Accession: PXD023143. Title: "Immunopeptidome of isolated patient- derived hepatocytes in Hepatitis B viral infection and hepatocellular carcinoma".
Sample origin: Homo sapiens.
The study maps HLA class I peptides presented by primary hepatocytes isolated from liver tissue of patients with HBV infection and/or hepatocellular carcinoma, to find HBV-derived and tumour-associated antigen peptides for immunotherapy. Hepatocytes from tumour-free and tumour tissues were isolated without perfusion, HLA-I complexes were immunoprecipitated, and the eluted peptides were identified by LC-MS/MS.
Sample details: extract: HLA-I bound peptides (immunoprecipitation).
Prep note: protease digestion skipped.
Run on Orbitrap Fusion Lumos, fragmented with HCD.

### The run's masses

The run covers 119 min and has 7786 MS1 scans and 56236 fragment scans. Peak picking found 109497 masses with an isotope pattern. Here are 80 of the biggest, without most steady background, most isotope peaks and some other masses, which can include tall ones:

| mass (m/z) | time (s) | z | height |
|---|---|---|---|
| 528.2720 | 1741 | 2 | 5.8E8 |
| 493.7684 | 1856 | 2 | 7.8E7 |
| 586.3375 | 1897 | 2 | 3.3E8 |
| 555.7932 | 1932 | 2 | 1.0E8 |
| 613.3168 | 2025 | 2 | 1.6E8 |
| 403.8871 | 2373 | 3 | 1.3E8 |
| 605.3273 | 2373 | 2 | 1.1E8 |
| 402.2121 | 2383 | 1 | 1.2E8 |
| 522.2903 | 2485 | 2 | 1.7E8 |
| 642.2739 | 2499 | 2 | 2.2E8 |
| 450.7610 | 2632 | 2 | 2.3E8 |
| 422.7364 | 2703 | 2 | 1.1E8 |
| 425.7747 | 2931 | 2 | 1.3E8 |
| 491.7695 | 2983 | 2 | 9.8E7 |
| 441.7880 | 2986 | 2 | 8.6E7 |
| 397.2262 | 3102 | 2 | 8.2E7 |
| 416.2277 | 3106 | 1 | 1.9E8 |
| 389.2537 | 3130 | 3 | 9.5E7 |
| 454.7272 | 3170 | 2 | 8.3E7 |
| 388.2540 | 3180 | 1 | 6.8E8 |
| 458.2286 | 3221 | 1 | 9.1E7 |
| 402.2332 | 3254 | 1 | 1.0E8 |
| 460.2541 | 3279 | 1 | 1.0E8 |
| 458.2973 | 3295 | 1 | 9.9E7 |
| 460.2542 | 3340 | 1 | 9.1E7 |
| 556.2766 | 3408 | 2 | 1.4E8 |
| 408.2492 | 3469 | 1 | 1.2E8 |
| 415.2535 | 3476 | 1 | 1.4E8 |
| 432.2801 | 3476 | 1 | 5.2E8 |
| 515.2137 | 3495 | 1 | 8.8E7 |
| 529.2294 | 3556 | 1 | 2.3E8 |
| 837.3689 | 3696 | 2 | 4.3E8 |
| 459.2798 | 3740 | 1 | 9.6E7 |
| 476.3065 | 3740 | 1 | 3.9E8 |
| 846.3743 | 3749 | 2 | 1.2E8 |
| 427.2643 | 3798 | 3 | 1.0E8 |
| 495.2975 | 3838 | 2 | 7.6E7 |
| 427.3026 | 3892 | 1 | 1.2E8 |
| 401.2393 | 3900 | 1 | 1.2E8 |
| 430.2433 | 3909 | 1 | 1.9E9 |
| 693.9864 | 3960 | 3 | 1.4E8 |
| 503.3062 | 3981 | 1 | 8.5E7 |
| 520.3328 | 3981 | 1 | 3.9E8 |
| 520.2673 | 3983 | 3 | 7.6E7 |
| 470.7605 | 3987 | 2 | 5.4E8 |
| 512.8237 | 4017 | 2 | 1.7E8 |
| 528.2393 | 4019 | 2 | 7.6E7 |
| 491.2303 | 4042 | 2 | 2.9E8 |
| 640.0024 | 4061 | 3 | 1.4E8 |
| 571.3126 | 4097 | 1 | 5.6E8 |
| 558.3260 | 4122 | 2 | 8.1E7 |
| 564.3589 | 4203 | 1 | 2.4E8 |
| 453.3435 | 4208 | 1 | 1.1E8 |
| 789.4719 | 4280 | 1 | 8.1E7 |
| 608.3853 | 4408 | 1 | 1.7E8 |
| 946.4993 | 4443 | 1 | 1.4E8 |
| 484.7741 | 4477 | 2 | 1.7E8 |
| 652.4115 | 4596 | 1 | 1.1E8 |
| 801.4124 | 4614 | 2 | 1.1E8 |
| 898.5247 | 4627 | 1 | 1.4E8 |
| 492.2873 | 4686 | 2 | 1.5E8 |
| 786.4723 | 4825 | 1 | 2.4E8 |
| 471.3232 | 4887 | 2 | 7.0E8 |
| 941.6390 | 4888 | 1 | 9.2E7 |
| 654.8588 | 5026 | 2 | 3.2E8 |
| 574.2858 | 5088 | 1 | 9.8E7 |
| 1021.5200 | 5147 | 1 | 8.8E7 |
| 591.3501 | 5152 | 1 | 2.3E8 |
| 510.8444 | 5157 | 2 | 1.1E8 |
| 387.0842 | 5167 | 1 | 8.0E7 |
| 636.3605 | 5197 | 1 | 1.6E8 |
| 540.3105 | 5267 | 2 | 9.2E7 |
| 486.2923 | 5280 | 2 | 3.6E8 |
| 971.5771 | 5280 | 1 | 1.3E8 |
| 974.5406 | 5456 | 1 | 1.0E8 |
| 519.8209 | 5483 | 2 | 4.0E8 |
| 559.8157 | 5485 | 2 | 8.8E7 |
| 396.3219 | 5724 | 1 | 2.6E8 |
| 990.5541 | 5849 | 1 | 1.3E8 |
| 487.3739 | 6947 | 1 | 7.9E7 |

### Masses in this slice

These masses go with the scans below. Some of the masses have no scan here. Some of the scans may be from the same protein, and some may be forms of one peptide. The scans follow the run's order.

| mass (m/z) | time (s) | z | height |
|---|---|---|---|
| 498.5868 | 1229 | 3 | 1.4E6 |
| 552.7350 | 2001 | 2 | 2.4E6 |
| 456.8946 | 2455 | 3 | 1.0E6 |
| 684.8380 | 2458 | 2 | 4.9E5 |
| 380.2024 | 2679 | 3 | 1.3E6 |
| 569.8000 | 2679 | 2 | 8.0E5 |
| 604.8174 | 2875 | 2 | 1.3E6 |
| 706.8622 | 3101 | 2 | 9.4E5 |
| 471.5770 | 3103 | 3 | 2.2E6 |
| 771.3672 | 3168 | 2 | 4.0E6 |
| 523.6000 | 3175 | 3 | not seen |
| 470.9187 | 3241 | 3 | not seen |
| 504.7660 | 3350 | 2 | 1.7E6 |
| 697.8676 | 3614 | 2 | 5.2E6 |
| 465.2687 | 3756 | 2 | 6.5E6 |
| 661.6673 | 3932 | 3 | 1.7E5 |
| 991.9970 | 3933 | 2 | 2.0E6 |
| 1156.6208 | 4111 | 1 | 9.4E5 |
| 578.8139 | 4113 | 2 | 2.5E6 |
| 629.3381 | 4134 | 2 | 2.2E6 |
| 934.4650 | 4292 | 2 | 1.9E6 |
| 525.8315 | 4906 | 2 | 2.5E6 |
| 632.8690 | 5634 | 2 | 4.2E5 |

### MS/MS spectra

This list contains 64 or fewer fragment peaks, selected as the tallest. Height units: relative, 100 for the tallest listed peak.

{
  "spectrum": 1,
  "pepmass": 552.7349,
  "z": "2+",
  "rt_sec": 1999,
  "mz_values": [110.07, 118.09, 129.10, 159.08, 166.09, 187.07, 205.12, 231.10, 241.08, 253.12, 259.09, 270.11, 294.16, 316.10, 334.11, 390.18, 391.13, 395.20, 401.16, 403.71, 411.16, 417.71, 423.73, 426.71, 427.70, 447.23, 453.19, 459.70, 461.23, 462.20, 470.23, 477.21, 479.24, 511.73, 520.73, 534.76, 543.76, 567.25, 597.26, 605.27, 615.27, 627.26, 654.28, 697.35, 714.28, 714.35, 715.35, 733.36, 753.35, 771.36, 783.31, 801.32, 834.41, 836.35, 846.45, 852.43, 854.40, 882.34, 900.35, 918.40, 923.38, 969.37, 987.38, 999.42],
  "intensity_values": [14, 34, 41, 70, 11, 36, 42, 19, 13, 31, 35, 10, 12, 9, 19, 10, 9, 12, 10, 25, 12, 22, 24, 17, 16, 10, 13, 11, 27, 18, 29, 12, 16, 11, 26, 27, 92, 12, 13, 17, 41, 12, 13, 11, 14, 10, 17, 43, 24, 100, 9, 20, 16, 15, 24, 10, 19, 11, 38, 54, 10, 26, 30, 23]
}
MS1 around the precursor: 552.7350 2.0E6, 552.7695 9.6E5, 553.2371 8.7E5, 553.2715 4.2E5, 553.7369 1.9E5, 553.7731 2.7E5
Candidates, best first:
#1 DAM(ox)GVHTGDSV (99%)
Labelled peaks: y1 at 118.09; y2 at 205.12; y6 at 615.27; y7 at 714.35; y8 at 771.36; y9 at 918.40; y9^2 at 459.70; b2 at 187.07; b3 at 334.11; b4 at 391.13; b6 at 627.26; b9 at 900.35; b10 at 987.38; y6-H2O at 597.26; y8-H2O at 753.35; y9-CH4SO at 854.40; y9-CH4SO^2 at 427.70; b3-CH4SO at 270.11; b3-H2O at 316.10; b9-CH4SO at 836.35; b9-H2O at 882.34; b10-CH4SO at 923.38; b10-H2O at 969.37; a2 at 159.08; p-CH4SO^2 at 520.73; internal GVH at 294.16; internal GVHT at 395.20; internal HTGD at 411.16; imm(H) at 110.07
Likely interfering peptide: EEIKQSHSF/2 at m/z 552.77, with y1 at 166.09; y2 at 253.12; b2 at 259.09; y3 at 390.18; y4 at 477.21; y5 at 605.27; y6 at 733.36; y7 at 846.45; b7 at 852.43

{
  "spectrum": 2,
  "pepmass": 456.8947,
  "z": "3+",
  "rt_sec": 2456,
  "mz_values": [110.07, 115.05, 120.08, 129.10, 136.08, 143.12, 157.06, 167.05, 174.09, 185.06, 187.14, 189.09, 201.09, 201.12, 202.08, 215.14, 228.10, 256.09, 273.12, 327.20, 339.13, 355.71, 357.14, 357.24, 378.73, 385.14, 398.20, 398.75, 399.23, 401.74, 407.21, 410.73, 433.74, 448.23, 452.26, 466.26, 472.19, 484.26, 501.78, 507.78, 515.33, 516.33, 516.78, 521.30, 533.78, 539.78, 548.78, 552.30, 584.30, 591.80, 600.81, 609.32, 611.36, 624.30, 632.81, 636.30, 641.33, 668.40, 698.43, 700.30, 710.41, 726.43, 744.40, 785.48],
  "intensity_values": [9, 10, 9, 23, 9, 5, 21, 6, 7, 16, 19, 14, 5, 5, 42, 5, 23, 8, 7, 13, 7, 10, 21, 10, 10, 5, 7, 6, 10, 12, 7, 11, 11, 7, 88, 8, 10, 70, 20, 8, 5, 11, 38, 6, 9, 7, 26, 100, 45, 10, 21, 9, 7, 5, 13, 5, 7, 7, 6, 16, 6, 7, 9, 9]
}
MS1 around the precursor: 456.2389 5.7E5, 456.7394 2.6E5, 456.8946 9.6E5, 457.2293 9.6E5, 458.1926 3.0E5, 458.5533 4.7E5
Candidates, best first:
#1 SNAEFQM(ox)LRRT (99%)
Labelled peaks: y6^2 at 410.73; y7^2 at 484.26; y8^2 at 548.78; y9^2 at 584.30; y10^2 at 641.33; b2 at 202.08; b3 at 273.12; y6-CH4SO^2 at 378.73; y7-CH4SO^2 at 452.26; y8-CH4SO^2 at 516.78; y8-H2O^2 at 539.78; y9-CH4SO^2 at 552.30; y10-CH4SO^2 at 609.32; y10-NH3^2 at 632.81; b2-NH3 at 185.06; b3-NH3 at 256.09; b4-NH3 at 385.14; a2 at 174.09; imm(F) at 120.08

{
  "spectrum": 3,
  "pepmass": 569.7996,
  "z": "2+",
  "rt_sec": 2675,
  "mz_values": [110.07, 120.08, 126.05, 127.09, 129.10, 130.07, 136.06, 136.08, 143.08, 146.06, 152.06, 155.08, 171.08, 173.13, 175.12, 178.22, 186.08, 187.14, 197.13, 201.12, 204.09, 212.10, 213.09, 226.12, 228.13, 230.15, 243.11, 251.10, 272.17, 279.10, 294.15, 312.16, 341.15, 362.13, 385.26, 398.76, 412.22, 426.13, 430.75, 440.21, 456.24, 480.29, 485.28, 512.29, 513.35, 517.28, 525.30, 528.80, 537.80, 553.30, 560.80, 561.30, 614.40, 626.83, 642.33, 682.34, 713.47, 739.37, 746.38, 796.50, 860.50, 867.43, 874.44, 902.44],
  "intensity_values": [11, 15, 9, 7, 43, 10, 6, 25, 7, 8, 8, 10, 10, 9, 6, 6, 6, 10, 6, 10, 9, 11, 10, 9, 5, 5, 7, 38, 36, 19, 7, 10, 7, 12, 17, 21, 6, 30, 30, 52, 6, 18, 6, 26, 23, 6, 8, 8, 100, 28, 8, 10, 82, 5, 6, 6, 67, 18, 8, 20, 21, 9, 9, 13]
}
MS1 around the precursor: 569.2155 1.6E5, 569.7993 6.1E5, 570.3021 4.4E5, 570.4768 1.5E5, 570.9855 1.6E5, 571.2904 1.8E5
Candidates, best first:
#1 DYM(ox)VTKIPR (99%)
Labelled peaks: y1 at 175.12; y2 at 272.17; y3 at 385.26; y4 at 513.35; y5 at 614.40; y6 at 713.47; y7 at 860.50; y7^2 at 430.75; y8^2 at 512.29; b2 at 279.10; b3 at 426.13; b7 at 867.43; y7-CH4SO at 796.50; y7-CH4SO^2 at 398.76; y8-CH4SO^2 at 480.29; b3-CH4SO at 362.13; a2 at 251.10; p-CH4SO^2 at 537.80; p-H2O^2 at 560.80; internal VT-CO at 173.13; internal VT at 201.12; internal TK at 230.15; imm(Y) at 136.08; p-H2O^2 M+1 at 561.30

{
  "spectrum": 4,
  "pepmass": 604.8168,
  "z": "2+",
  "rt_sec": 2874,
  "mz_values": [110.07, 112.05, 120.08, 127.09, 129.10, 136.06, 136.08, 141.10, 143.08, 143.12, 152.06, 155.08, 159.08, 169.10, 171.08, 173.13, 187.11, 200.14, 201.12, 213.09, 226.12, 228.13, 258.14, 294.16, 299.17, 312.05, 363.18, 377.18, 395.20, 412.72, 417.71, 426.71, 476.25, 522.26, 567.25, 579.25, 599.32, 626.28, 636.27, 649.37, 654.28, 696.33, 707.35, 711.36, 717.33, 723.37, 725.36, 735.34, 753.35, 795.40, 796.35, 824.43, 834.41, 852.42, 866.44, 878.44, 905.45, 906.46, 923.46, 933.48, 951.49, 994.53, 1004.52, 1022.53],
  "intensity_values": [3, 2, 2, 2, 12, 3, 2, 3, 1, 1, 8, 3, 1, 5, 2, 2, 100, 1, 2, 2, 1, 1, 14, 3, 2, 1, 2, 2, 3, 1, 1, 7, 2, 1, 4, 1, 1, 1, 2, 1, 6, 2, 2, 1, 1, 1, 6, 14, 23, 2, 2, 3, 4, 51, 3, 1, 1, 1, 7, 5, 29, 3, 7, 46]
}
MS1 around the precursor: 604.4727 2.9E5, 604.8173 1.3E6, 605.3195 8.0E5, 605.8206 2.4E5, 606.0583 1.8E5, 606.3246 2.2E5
Candidates, best first:
#1 GVHTGDSVVVAPA (99%)
Labelled peaks: y2 at 187.11; y3 at 258.14; b3 at 294.16; b4 at 395.20; b6 at 567.25; b7 at 654.28; b8 at 753.35; b8^2 at 377.18; b9 at 852.42; b9^2 at 426.71; b10 at 951.49; b10^2 at 476.25; b11 at 1022.53; y2-H2O at 169.10; b7-H2O at 636.27; b8-H2O at 735.34; b9-H2O at 834.41; b9-H2O^2 at 417.71; b10-H2O at 933.48; b11-H2O at 1004.52; a2 at 129.10; a7 at 626.28; a8 at 725.36; a11 at 994.53; internal TG at 159.08; imm(H) at 110.07

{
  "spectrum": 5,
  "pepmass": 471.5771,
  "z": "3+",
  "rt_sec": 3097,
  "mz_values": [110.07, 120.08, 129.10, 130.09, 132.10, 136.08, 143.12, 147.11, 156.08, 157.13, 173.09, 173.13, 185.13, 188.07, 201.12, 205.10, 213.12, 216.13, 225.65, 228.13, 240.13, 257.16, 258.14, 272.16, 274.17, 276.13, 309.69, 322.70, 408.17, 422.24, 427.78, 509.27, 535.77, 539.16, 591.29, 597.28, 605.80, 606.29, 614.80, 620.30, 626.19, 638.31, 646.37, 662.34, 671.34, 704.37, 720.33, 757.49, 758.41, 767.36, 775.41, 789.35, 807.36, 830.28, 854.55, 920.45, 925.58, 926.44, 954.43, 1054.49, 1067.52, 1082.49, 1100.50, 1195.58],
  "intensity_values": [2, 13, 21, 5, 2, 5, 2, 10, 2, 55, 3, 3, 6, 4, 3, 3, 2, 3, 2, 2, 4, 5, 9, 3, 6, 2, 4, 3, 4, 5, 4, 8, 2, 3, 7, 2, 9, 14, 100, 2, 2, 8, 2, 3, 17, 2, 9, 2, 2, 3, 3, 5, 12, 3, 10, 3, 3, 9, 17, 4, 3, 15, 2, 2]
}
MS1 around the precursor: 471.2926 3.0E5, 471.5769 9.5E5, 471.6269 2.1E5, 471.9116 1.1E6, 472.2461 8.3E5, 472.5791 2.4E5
Candidates, best first:
#1 AIGRTFEESFQK (99%)
Labelled peaks: y1 at 147.11; y3 at 422.24; y4 at 509.27; y5 at 638.31; y6 at 767.36; y10^2 at 614.80; y11^2 at 671.34; b2 at 185.13; b6 at 646.37; b7 at 775.41; y1-H2O at 129.10; y1-NH3 at 130.09; y2-H2O at 257.16; y2-NH3 at 258.14; y5-H2O at 620.30; y10-H2O^2 at 605.80; y10-NH3^2 at 606.29; y11-H2O^2 at 662.34; a2 at 157.13; internal FQ at 276.13; imm(F) at 120.08

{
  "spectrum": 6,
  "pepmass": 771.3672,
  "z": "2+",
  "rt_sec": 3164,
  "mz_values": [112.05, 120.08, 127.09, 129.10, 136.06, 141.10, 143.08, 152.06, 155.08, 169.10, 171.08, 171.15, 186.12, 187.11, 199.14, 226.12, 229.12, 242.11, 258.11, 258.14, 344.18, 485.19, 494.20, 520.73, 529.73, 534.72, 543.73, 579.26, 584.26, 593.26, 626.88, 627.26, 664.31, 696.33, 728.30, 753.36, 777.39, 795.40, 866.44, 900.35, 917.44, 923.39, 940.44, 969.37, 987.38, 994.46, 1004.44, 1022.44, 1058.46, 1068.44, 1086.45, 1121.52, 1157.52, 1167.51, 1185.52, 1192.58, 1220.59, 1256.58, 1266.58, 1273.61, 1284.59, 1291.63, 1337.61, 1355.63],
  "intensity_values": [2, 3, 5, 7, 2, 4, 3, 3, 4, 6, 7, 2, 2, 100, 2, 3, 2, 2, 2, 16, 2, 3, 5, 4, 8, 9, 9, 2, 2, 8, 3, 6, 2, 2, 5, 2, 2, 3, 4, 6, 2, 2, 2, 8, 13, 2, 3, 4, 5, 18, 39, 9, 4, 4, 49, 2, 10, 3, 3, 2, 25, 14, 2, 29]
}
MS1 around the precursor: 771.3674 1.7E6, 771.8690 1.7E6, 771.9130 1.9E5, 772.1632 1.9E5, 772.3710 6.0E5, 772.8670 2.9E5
Relative to scan 1, this peptide measures about 437.26 Da heavier. Shared peaks include scan 1's b6, b9 and b10.
Candidates, best first:
#1 DAM(ox)GVHTGDSVVVAPA (99%)
Labelled peaks: y2 at 187.11; y3 at 258.14; b6 at 627.26; b7 at 728.30; b9 at 900.35; b10 at 987.38; b10^2 at 494.20; b11 at 1086.45; b11^2 at 543.73; b12 at 1185.52; b12^2 at 593.26; b13 at 1284.59; b14 at 1355.63; y2-H2O at 169.10; b7-CH4SO at 664.31; b10-CH4SO at 923.39; b10-H2O at 969.37; b10-H2O^2 at 485.19; b11-H2O at 1068.44; b11-H2O^2 at 534.72; b12-CH4SO at 1121.52; b12-H2O at 1167.51; b12-H2O^2 at 584.26; b13-CH4SO at 1220.59; b13-H2O at 1266.58; b14-CH4SO at 1291.63; b14-H2O at 1337.61; a11 at 1058.46; internal VV-CO at 171.15; internal VV at 199.14

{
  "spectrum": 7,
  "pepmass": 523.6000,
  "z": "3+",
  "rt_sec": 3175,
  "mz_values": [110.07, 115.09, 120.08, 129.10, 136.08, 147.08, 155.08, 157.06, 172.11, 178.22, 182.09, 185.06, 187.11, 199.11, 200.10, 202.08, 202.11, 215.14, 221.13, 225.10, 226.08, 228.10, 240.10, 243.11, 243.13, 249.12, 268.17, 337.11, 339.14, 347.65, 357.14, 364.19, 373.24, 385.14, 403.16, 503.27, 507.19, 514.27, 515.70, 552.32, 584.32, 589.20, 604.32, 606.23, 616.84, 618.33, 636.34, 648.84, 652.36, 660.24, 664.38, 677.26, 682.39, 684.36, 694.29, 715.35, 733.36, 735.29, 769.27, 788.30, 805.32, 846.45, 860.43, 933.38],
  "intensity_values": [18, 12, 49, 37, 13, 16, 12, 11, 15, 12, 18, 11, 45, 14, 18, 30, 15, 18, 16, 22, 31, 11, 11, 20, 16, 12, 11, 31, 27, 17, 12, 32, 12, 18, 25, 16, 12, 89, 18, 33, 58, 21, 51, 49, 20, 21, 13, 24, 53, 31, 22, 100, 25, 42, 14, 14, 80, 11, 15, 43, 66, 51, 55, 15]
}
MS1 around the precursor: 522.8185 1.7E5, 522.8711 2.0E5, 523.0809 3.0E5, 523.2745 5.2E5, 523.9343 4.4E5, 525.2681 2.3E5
Compared with scan 2, the neutral mass is about 200.12 Da heavier. Shared peaks include scan 2's b2. Shifted by that mass, divided by the ion's charge: scan 2's y7^2 to 584.32 (y9^2 here), y8^2 to 648.84 (y10^2 here), y9^2 to 684.36 (y11^2 here).
Candidates, best first:
#1 SNAEFQM(ox)LRRTSI (90%)
Labelled peaks: y9^2 at 584.32; y10^2 at 648.84; y11^2 at 684.36; b2 at 202.08; y9-CH4SO^2 at 552.32; y10-CH4SO^2 at 616.84; y11-CH4SO^2 at 652.36; b2-NH3 at 185.06; b4-NH3 at 385.14; imm(F) at 120.08
Likely interfering peptide: QAIETARAW/2 at m/z 523.27, with b2 at 200.10; y4 at 503.27; y5 at 604.32; y6 at 733.36; y7 at 846.45

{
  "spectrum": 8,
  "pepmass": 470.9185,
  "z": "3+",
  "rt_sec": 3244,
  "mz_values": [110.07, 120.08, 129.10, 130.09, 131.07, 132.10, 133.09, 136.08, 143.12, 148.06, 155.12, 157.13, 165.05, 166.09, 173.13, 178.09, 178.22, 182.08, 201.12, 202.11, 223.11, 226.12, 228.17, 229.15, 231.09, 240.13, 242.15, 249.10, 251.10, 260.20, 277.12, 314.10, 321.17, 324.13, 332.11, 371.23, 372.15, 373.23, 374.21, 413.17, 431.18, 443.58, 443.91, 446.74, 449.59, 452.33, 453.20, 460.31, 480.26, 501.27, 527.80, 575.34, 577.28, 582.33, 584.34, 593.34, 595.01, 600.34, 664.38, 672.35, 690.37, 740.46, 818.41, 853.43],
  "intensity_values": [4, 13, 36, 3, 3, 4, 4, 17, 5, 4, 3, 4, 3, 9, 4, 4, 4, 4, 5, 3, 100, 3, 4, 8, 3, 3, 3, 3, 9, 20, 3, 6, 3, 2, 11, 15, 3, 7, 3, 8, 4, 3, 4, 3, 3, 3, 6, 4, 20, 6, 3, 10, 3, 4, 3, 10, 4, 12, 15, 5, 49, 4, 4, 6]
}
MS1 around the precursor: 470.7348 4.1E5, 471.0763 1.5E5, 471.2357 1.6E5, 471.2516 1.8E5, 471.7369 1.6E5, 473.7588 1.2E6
Candidates, best first:
#1 KSVGEVM(ox)AIGRTF (99%)
Labelled peaks: y1 at 166.09; y4 at 480.26; y5 at 593.34; y6 at 664.38; b5 at 501.27; b6 at 600.34; b8 at 818.41; y8-H2O^2 at 446.74; b6-H2O at 582.33; p-CH4SO^3 at 449.59; imm(F) at 120.08

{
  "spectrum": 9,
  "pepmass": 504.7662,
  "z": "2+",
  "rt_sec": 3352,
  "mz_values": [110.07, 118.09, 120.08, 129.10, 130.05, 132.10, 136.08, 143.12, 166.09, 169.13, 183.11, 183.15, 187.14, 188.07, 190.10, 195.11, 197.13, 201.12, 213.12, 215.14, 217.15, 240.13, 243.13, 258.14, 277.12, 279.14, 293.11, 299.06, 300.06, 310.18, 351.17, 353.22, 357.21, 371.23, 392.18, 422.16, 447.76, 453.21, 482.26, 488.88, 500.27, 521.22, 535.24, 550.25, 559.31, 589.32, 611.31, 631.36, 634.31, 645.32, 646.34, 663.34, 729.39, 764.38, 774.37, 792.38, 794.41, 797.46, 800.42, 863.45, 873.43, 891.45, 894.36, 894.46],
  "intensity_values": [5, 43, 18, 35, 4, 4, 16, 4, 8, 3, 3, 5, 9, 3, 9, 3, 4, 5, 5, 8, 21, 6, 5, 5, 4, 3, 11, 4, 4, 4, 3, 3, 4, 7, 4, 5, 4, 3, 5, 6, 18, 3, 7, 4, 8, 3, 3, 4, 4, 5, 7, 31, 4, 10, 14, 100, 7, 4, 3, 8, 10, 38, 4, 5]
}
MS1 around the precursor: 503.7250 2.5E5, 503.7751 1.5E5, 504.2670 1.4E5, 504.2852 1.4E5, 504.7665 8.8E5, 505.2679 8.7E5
Candidates, best first:
#1 KEIEYEVV (95%)
Labelled peaks: y1 at 118.09; y2 at 217.15; b2 at 258.14; b3 at 371.23; b4 at 500.27; b5 at 663.34; b6 at 792.38; b7 at 891.45; b2-H2O at 240.13; b3-H2O at 353.22; b4-H2O at 482.26; b5-H2O at 645.32; b6-H2O at 774.37; b7-H2O at 873.43; a6 at 764.38; a7 at 863.45; internal EI-CO at 215.14; internal EI at 243.13; internal EY at 293.11; internal YEV at 392.18; internal EYE at 422.16; internal EYEV at 521.22; internal EIEY at 535.24; imm(Y) at 136.08

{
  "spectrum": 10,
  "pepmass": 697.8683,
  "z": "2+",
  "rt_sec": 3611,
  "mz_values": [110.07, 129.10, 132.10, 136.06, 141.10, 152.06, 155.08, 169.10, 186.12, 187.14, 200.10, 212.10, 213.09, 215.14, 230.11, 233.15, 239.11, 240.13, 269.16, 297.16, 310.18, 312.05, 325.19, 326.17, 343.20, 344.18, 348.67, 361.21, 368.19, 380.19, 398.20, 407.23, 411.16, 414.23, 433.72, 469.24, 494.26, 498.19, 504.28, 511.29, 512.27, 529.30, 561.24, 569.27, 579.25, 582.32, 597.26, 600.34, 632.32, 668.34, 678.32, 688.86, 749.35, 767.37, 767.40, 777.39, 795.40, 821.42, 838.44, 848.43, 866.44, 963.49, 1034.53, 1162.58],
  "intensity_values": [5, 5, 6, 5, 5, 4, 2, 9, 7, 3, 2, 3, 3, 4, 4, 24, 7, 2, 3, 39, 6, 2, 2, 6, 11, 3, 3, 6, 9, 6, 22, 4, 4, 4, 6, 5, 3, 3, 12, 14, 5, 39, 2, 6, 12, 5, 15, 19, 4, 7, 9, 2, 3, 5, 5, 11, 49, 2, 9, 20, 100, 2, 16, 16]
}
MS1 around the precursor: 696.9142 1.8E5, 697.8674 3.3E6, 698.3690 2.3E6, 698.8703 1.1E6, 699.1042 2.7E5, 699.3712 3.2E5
Candidates, best first:
#1 HTGDSVVVAPAQTL (99%)
Labelled peaks: y1 at 132.10; y2 at 233.15; y3 at 361.21; y5 at 529.30; y6 at 600.34; b2 at 239.11; b4 at 411.16; b5 at 498.19; b6 at 597.26; b7^2 at 348.67; b8 at 795.40; b8^2 at 398.20; b9 at 866.44; b9^2 at 433.72; b10 at 963.49; b11 at 1034.53; b12 at 1162.58; b13^2 at 632.32; y2-H2O at 215.14; y3-H2O at 343.20; y3-NH3 at 344.18; y4-H2O at 414.23; y5-H2O at 511.29; y5-NH3 at 512.27; y6-H2O at 582.32; b6-H2O at 579.25; b7-H2O at 678.32; b8-H2O at 777.39; b9-H2O at 848.43; a6 at 569.27; a9 at 838.44; p-H2O^2 at 688.86; internal AP-CO at 141.10; internal AP at 169.10; internal AQ at 200.10; internal QT-H2O at 212.10; internal QT at 230.11; internal APA at 240.13; internal PAQ at 297.16; internal APAQ at 368.19; imm(H) at 110.07

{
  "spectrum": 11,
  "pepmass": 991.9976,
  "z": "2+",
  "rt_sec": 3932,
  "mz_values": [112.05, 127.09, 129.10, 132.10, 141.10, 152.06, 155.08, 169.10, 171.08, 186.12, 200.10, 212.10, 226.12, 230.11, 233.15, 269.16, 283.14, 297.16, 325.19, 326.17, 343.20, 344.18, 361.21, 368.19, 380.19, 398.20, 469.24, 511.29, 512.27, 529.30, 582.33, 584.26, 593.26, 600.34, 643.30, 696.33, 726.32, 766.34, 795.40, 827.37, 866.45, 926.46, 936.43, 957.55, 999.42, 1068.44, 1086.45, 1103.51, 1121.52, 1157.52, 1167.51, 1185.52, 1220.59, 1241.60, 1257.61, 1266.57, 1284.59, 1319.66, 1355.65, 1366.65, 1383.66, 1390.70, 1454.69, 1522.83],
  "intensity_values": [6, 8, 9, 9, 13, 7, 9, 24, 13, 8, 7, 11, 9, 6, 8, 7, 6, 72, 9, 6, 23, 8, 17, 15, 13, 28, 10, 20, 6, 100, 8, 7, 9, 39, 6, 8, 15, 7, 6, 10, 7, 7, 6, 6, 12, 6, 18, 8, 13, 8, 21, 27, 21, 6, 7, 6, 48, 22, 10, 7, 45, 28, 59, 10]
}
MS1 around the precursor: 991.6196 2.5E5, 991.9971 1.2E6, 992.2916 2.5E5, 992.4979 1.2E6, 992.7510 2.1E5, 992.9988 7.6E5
Against scan 10, this peptide measures about 588.26 Da heavier. Recurring here: that scan's y1, y2, y3, y5 and y6. Moved by the same mass: scan 10's b2 to 827.37 (b8 here), b4 to 999.42 (b10 here), b5 to 1086.45 (b11 here), b6 to 1185.52 (b12 here), b8 to 1383.66 (b14 here).
Candidates, best first:
#1 VDAM(ox)GVHTGDSVVVAPAQTL (99%)
Labelled peaks: y1 at 132.10; y2 at 233.15; y3 at 361.21; y5 at 529.30; y6 at 600.34; b7 at 726.32; b8 at 827.37; b10 at 999.42; b11 at 1086.45; b12 at 1185.52; b12^2 at 593.26; b13 at 1284.59; b14 at 1383.66; b15 at 1454.69; y3-H2O at 343.20; y3-NH3 at 344.18; y5-H2O at 511.29; y5-NH3 at 512.27; y6-H2O at 582.33; b11-H2O at 1068.44; b12-CH4SO at 1121.52; b12-H2O at 1167.51; b12-H2O^2 at 584.26; b13-CH4SO at 1220.59; b13-H2O at 1266.57; b14-CH4SO at 1319.66; b15-CH4SO at 1390.70; a12 at 1157.52; internal AP-CO at 141.10; internal AP at 169.10; internal AQ at 200.10; internal QT-H2O at 212.10; internal QT at 230.11; internal PAQ at 297.16; internal APAQ at 368.19; internal PAQT at 398.20

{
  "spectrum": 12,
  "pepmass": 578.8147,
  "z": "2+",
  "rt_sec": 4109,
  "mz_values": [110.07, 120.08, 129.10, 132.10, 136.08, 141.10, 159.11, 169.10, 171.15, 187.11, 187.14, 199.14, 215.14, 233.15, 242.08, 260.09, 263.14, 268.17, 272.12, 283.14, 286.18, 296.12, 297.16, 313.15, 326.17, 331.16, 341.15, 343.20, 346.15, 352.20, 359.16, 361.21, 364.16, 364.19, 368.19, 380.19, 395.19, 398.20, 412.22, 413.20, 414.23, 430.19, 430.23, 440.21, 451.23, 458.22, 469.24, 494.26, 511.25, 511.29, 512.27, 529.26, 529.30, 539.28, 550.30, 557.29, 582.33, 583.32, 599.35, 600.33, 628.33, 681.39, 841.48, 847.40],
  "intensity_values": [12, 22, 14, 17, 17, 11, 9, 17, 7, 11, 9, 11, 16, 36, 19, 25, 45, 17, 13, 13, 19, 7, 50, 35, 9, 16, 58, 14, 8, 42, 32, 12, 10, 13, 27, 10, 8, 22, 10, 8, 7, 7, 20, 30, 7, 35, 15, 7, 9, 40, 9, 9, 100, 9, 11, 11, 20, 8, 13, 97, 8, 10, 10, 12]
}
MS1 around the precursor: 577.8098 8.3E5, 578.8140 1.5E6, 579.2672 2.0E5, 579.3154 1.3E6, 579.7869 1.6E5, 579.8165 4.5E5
Against scan 10, the neutral mass is about 238.11 Da lighter. Recurring here: that scan's y1, y2, y3, y5 and y6. Moved by the same mass: that scan's b5 to 260.09 (b3 here), b6 to 359.16 (b4 here), b8 to 557.29 (b6 here), b9 to 628.33 (b7 here).
Candidates, best first:
#1 GDSVVVAPAQTL (99%)
Labelled peaks: y1 at 132.10; y2 at 233.15; y3 at 361.21; y5 at 529.30; y6 at 600.33; b3 at 260.09; b4 at 359.16; b5 at 458.22; b6 at 557.29; b7 at 628.33; y2-H2O at 215.14; y3-H2O at 343.20; y4-H2O at 414.23; y5-H2O at 511.29; y5-NH3 at 512.27; y6-H2O at 582.33; y7-H2O at 681.39; b3-H2O at 242.08; b4-H2O at 341.15; b5-H2O at 440.21; b6-H2O at 539.28; a4 at 331.16; a5 at 430.23; internal AP-CO at 141.10; internal SV-CO at 159.11; internal AP at 169.10; internal VV-CO at 171.15; internal SV at 187.11; internal VV at 199.14; internal VAP at 268.17; internal SVV at 286.18; internal PAQ at 297.16; internal APAQ at 368.19; internal PAQT at 398.20

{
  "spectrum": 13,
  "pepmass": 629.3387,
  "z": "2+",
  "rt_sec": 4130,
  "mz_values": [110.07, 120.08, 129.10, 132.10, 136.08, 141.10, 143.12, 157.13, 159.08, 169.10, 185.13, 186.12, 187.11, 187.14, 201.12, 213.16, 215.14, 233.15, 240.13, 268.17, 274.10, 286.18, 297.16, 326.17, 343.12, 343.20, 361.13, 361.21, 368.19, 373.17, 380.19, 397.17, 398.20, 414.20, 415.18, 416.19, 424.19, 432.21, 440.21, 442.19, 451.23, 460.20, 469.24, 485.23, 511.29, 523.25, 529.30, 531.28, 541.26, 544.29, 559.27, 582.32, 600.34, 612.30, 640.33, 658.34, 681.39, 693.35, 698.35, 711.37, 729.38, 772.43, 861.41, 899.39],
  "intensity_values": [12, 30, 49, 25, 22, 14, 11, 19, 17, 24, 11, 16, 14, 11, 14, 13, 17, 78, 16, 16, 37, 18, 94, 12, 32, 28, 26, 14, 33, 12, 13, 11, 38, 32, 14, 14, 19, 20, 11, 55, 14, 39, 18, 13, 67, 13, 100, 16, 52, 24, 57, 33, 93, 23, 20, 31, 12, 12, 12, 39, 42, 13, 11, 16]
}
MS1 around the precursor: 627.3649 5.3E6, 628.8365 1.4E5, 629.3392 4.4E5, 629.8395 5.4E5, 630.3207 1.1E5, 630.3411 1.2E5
Compared with scan 12, this peptide measures about 101.05 Da heavier. Recurring here: that scan's y1, y2, y3, y5 and y6. Shifted by that mass: scan 12's b3 to 361.13 (b4 here), b4 to 460.20 (b5 here), b5 to 559.27 (b6 here), b6 to 658.34 (b7 here), b7 to 729.38 (b8 here).
Candidates, best first:
#1 TGDSVVVAPAQTL (99%)
Labelled peaks: y1 at 132.10; y2 at 233.15; y3 at 361.21; y5 at 529.30; y6 at 600.34; b2 at 159.08; b3 at 274.10; b4 at 361.13; b5 at 460.20; b6 at 559.27; b7 at 658.34; b8 at 729.38; y2-H2O at 215.14; y3-H2O at 343.20; y5-H2O at 511.29; y6-H2O at 582.32; y7-H2O at 681.39; b4-H2O at 343.12; b5-H2O at 442.19; b6-H2O at 541.26; b7-H2O at 640.33; b8-H2O at 711.37; a5 at 432.21; a6 at 531.28; internal AP-CO at 141.10; internal AP at 169.10; internal SV at 187.11; internal APA at 240.13; internal VAP at 268.17; internal SVV at 286.18; internal PAQ at 297.16; internal APAQ at 368.19; internal PAQT at 398.20

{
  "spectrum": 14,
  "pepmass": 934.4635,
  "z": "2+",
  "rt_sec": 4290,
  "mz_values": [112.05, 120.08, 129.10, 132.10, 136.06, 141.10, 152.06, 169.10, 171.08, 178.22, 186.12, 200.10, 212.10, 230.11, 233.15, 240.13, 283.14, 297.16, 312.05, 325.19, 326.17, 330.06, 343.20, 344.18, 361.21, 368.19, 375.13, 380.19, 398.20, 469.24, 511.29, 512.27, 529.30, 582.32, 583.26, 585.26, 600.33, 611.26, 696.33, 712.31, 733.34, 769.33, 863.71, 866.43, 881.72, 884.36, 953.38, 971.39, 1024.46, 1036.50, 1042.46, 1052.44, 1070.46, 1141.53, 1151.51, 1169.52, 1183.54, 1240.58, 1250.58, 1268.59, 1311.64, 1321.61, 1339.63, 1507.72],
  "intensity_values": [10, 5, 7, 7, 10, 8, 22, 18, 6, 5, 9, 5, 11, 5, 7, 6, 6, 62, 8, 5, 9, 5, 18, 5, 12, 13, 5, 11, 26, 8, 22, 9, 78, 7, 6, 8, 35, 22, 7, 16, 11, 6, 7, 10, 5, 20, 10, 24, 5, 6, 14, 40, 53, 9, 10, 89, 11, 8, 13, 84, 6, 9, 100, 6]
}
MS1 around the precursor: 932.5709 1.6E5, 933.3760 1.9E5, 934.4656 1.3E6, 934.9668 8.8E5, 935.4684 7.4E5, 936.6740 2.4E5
Against scan 10, this peptide measures about 473.19 Da heavier. Recurring here: that scan's y1, y2, y3, y5 and y6. Moved by the same mass, divided by the ion's charge: that scan's b2 to 712.31 (b7 here), b4 to 884.36 (b9 here), b5 to 971.39 (b10 here), b6 to 1070.46 (b11 here), b7^2 to 585.26 (b12^2 here).
Candidates, best first:
#1 DAMGVHTGDSVVVAPAQTL (99%)
Labelled peaks: y1 at 132.10; y2 at 233.15; y3 at 361.21; y5 at 529.30; y6 at 600.33; b4 at 375.13; b6 at 611.26; b7 at 712.31; b8 at 769.33; b9 at 884.36; b10 at 971.39; b11 at 1070.46; b12 at 1169.52; b12^2 at 585.26; b13 at 1268.59; b14 at 1339.63; b16 at 1507.72; y3-H2O at 343.20; y3-NH3 at 344.18; y5-H2O at 511.29; y5-NH3 at 512.27; y6-H2O at 582.32; b10-H2O at 953.38; b11-H2O at 1052.44; b12-H2O at 1151.51; b13-H2O at 1250.58; b14-H2O at 1321.61; a6 at 583.26; a11 at 1042.46; a12 at 1141.53; a14 at 1311.64; internal AP-CO at 141.10; internal AP at 169.10; internal AQ at 200.10; internal QT-H2O at 212.10; internal QT at 230.11; internal APA at 240.13; internal PAQ at 297.16; internal APAQ at 368.19; internal PAQT at 398.20

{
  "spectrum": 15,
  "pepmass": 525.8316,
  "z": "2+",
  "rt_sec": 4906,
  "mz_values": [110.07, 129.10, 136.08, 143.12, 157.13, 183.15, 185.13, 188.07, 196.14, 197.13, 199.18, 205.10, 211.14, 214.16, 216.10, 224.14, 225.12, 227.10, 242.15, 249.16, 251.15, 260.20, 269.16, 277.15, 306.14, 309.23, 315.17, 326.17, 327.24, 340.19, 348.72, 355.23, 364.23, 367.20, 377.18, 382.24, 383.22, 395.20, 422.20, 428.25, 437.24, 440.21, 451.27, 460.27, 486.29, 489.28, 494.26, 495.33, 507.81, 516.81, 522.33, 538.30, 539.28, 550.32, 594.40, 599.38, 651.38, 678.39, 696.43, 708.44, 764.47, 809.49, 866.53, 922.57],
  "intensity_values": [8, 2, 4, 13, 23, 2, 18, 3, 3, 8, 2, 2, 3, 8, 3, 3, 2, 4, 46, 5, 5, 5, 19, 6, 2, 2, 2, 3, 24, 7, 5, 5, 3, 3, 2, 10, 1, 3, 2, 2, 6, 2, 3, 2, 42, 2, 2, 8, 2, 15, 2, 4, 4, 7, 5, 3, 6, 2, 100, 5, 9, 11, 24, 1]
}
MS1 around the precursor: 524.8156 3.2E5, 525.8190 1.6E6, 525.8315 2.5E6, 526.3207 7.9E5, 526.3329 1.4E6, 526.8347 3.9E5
Candidates, best first:
#1 ALGIPLPEIK (99%)
Labelled peaks: y2 at 260.20; y4 at 486.29; y5 at 599.38; y6 at 696.43; y6^2 at 348.72; y8 at 866.53; b2 at 185.13; b3 at 242.15; b4 at 355.23; y1-H2O at 129.10; b3-H2O at 224.14; a2 at 157.13; a3 at 214.16; a4 at 327.24; internal IP-CO at 183.15; internal IP at 211.14; internal PE at 227.10; internal LPE at 340.19; internal PLPE at 437.24; internal PLPEI at 550.32
Likely interfering peptide: QLTNVILHL/2 at m/z 525.82, with y2 at 269.16; y3 at 382.24; y4 at 495.33; y5 at 594.40; y6 at 708.44; y7 at 809.49; y8 at 922.57

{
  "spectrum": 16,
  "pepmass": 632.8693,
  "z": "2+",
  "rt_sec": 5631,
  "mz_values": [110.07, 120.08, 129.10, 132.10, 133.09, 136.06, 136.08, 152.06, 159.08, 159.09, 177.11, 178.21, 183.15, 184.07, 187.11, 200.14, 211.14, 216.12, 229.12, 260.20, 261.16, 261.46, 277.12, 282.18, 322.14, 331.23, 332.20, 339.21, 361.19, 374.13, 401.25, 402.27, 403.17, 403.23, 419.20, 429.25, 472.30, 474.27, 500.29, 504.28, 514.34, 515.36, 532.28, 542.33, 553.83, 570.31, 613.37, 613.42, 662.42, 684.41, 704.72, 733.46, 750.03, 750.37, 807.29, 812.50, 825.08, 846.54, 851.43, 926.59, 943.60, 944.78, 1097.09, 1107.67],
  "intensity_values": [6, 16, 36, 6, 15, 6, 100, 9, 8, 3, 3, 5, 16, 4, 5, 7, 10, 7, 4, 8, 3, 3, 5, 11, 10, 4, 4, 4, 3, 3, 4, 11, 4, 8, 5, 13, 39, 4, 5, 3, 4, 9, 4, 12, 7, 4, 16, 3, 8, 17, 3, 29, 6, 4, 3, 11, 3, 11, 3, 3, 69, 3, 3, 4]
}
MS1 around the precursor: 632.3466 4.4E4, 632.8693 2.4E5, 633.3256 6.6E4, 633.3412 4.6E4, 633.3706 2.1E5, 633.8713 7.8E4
Candidates, best first:
#1 TGYPLAFIAAKI (99%)
Labelled peaks: y1 at 132.10; y2 at 260.20; y3 at 331.23; y4 at 402.27; y5 at 515.36; y6 at 662.42; y7 at 733.46; y8 at 846.54; y9 at 943.60; y9^2 at 472.30; y10^2 at 553.83; b2 at 159.08; b3 at 322.14; b4 at 419.20; b5 at 532.28; a5 at 504.28; internal PL-CO at 183.15; internal AK at 200.14; internal PL at 211.14; internal FI at 261.16; internal PLA at 282.18; internal LAF at 332.20; internal AFIA at 403.23; internal PLAF at 429.25; internal PLAFI at 542.33; internal PLAFIA at 613.37; imm(F) at 120.08; imm(Y) at 136.08

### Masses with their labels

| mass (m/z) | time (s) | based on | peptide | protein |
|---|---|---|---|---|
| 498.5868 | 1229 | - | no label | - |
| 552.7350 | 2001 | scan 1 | DAM(ox)GVHTGDSV | CPS1 |
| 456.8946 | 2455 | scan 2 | SNAEFQM(ox)LRRT | CPS1 |
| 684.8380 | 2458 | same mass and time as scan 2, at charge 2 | SNAEFQM(ox)LRRT | CPS1 |
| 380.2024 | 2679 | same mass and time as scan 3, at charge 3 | DYM(ox)VTKIPR | CPS1 |
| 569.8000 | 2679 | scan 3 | DYM(ox)VTKIPR | CPS1 |
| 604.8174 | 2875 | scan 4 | GVHTGDSVVVAPA | CPS1 |
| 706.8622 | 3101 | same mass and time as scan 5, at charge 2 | AIGRTFEESFQK | CPS1 |
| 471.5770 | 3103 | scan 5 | AIGRTFEESFQK | CPS1 |
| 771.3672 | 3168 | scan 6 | DAM(ox)GVHTGDSVVVAPA | CPS1 |
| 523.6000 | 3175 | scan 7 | SNAEFQM(ox)LRRTSI | CPS1 |
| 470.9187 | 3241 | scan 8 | KSVGEVM(ox)AIGRTF | CPS1 |
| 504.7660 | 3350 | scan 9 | KEIEYEVV | CPS1 (or a close relative) |
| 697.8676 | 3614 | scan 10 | HTGDSVVVAPAQTL | CPS1 |
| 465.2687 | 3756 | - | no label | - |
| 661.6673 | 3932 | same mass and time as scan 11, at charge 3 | VDAM(ox)GVHTGDSVVVAPAQTL | CPS1 |
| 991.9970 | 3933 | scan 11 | VDAM(ox)GVHTGDSVVVAPAQTL | CPS1 |
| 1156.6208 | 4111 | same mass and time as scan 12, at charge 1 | GDSVVVAPAQTL | CPS1 |
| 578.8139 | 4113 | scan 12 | GDSVVVAPAQTL | CPS1 |
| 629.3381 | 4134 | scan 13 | TGDSVVVAPAQTL | CPS1 |
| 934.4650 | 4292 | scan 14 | DAMGVHTGDSVVVAPAQTL | CPS1 |
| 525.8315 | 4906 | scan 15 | ALGIPLPEIK | CPS1 |
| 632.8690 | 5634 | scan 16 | TGYPLAFIAAKI | CPS1 |

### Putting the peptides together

- Scans 1, 2, 3, 4, 5, 6, 7, 8, 9, 10, 11, 12, 13, 14, 15 and 16: 16 peptides of Carbamoyl-phosphate synthase [ammonia], mitochondrial (CPS1, P31327). These scans cover residues 630-637, 653-685, 730-751, 767-775 and 793-811 of its 1500 residues. 1 of the peptides could also come from a close relative.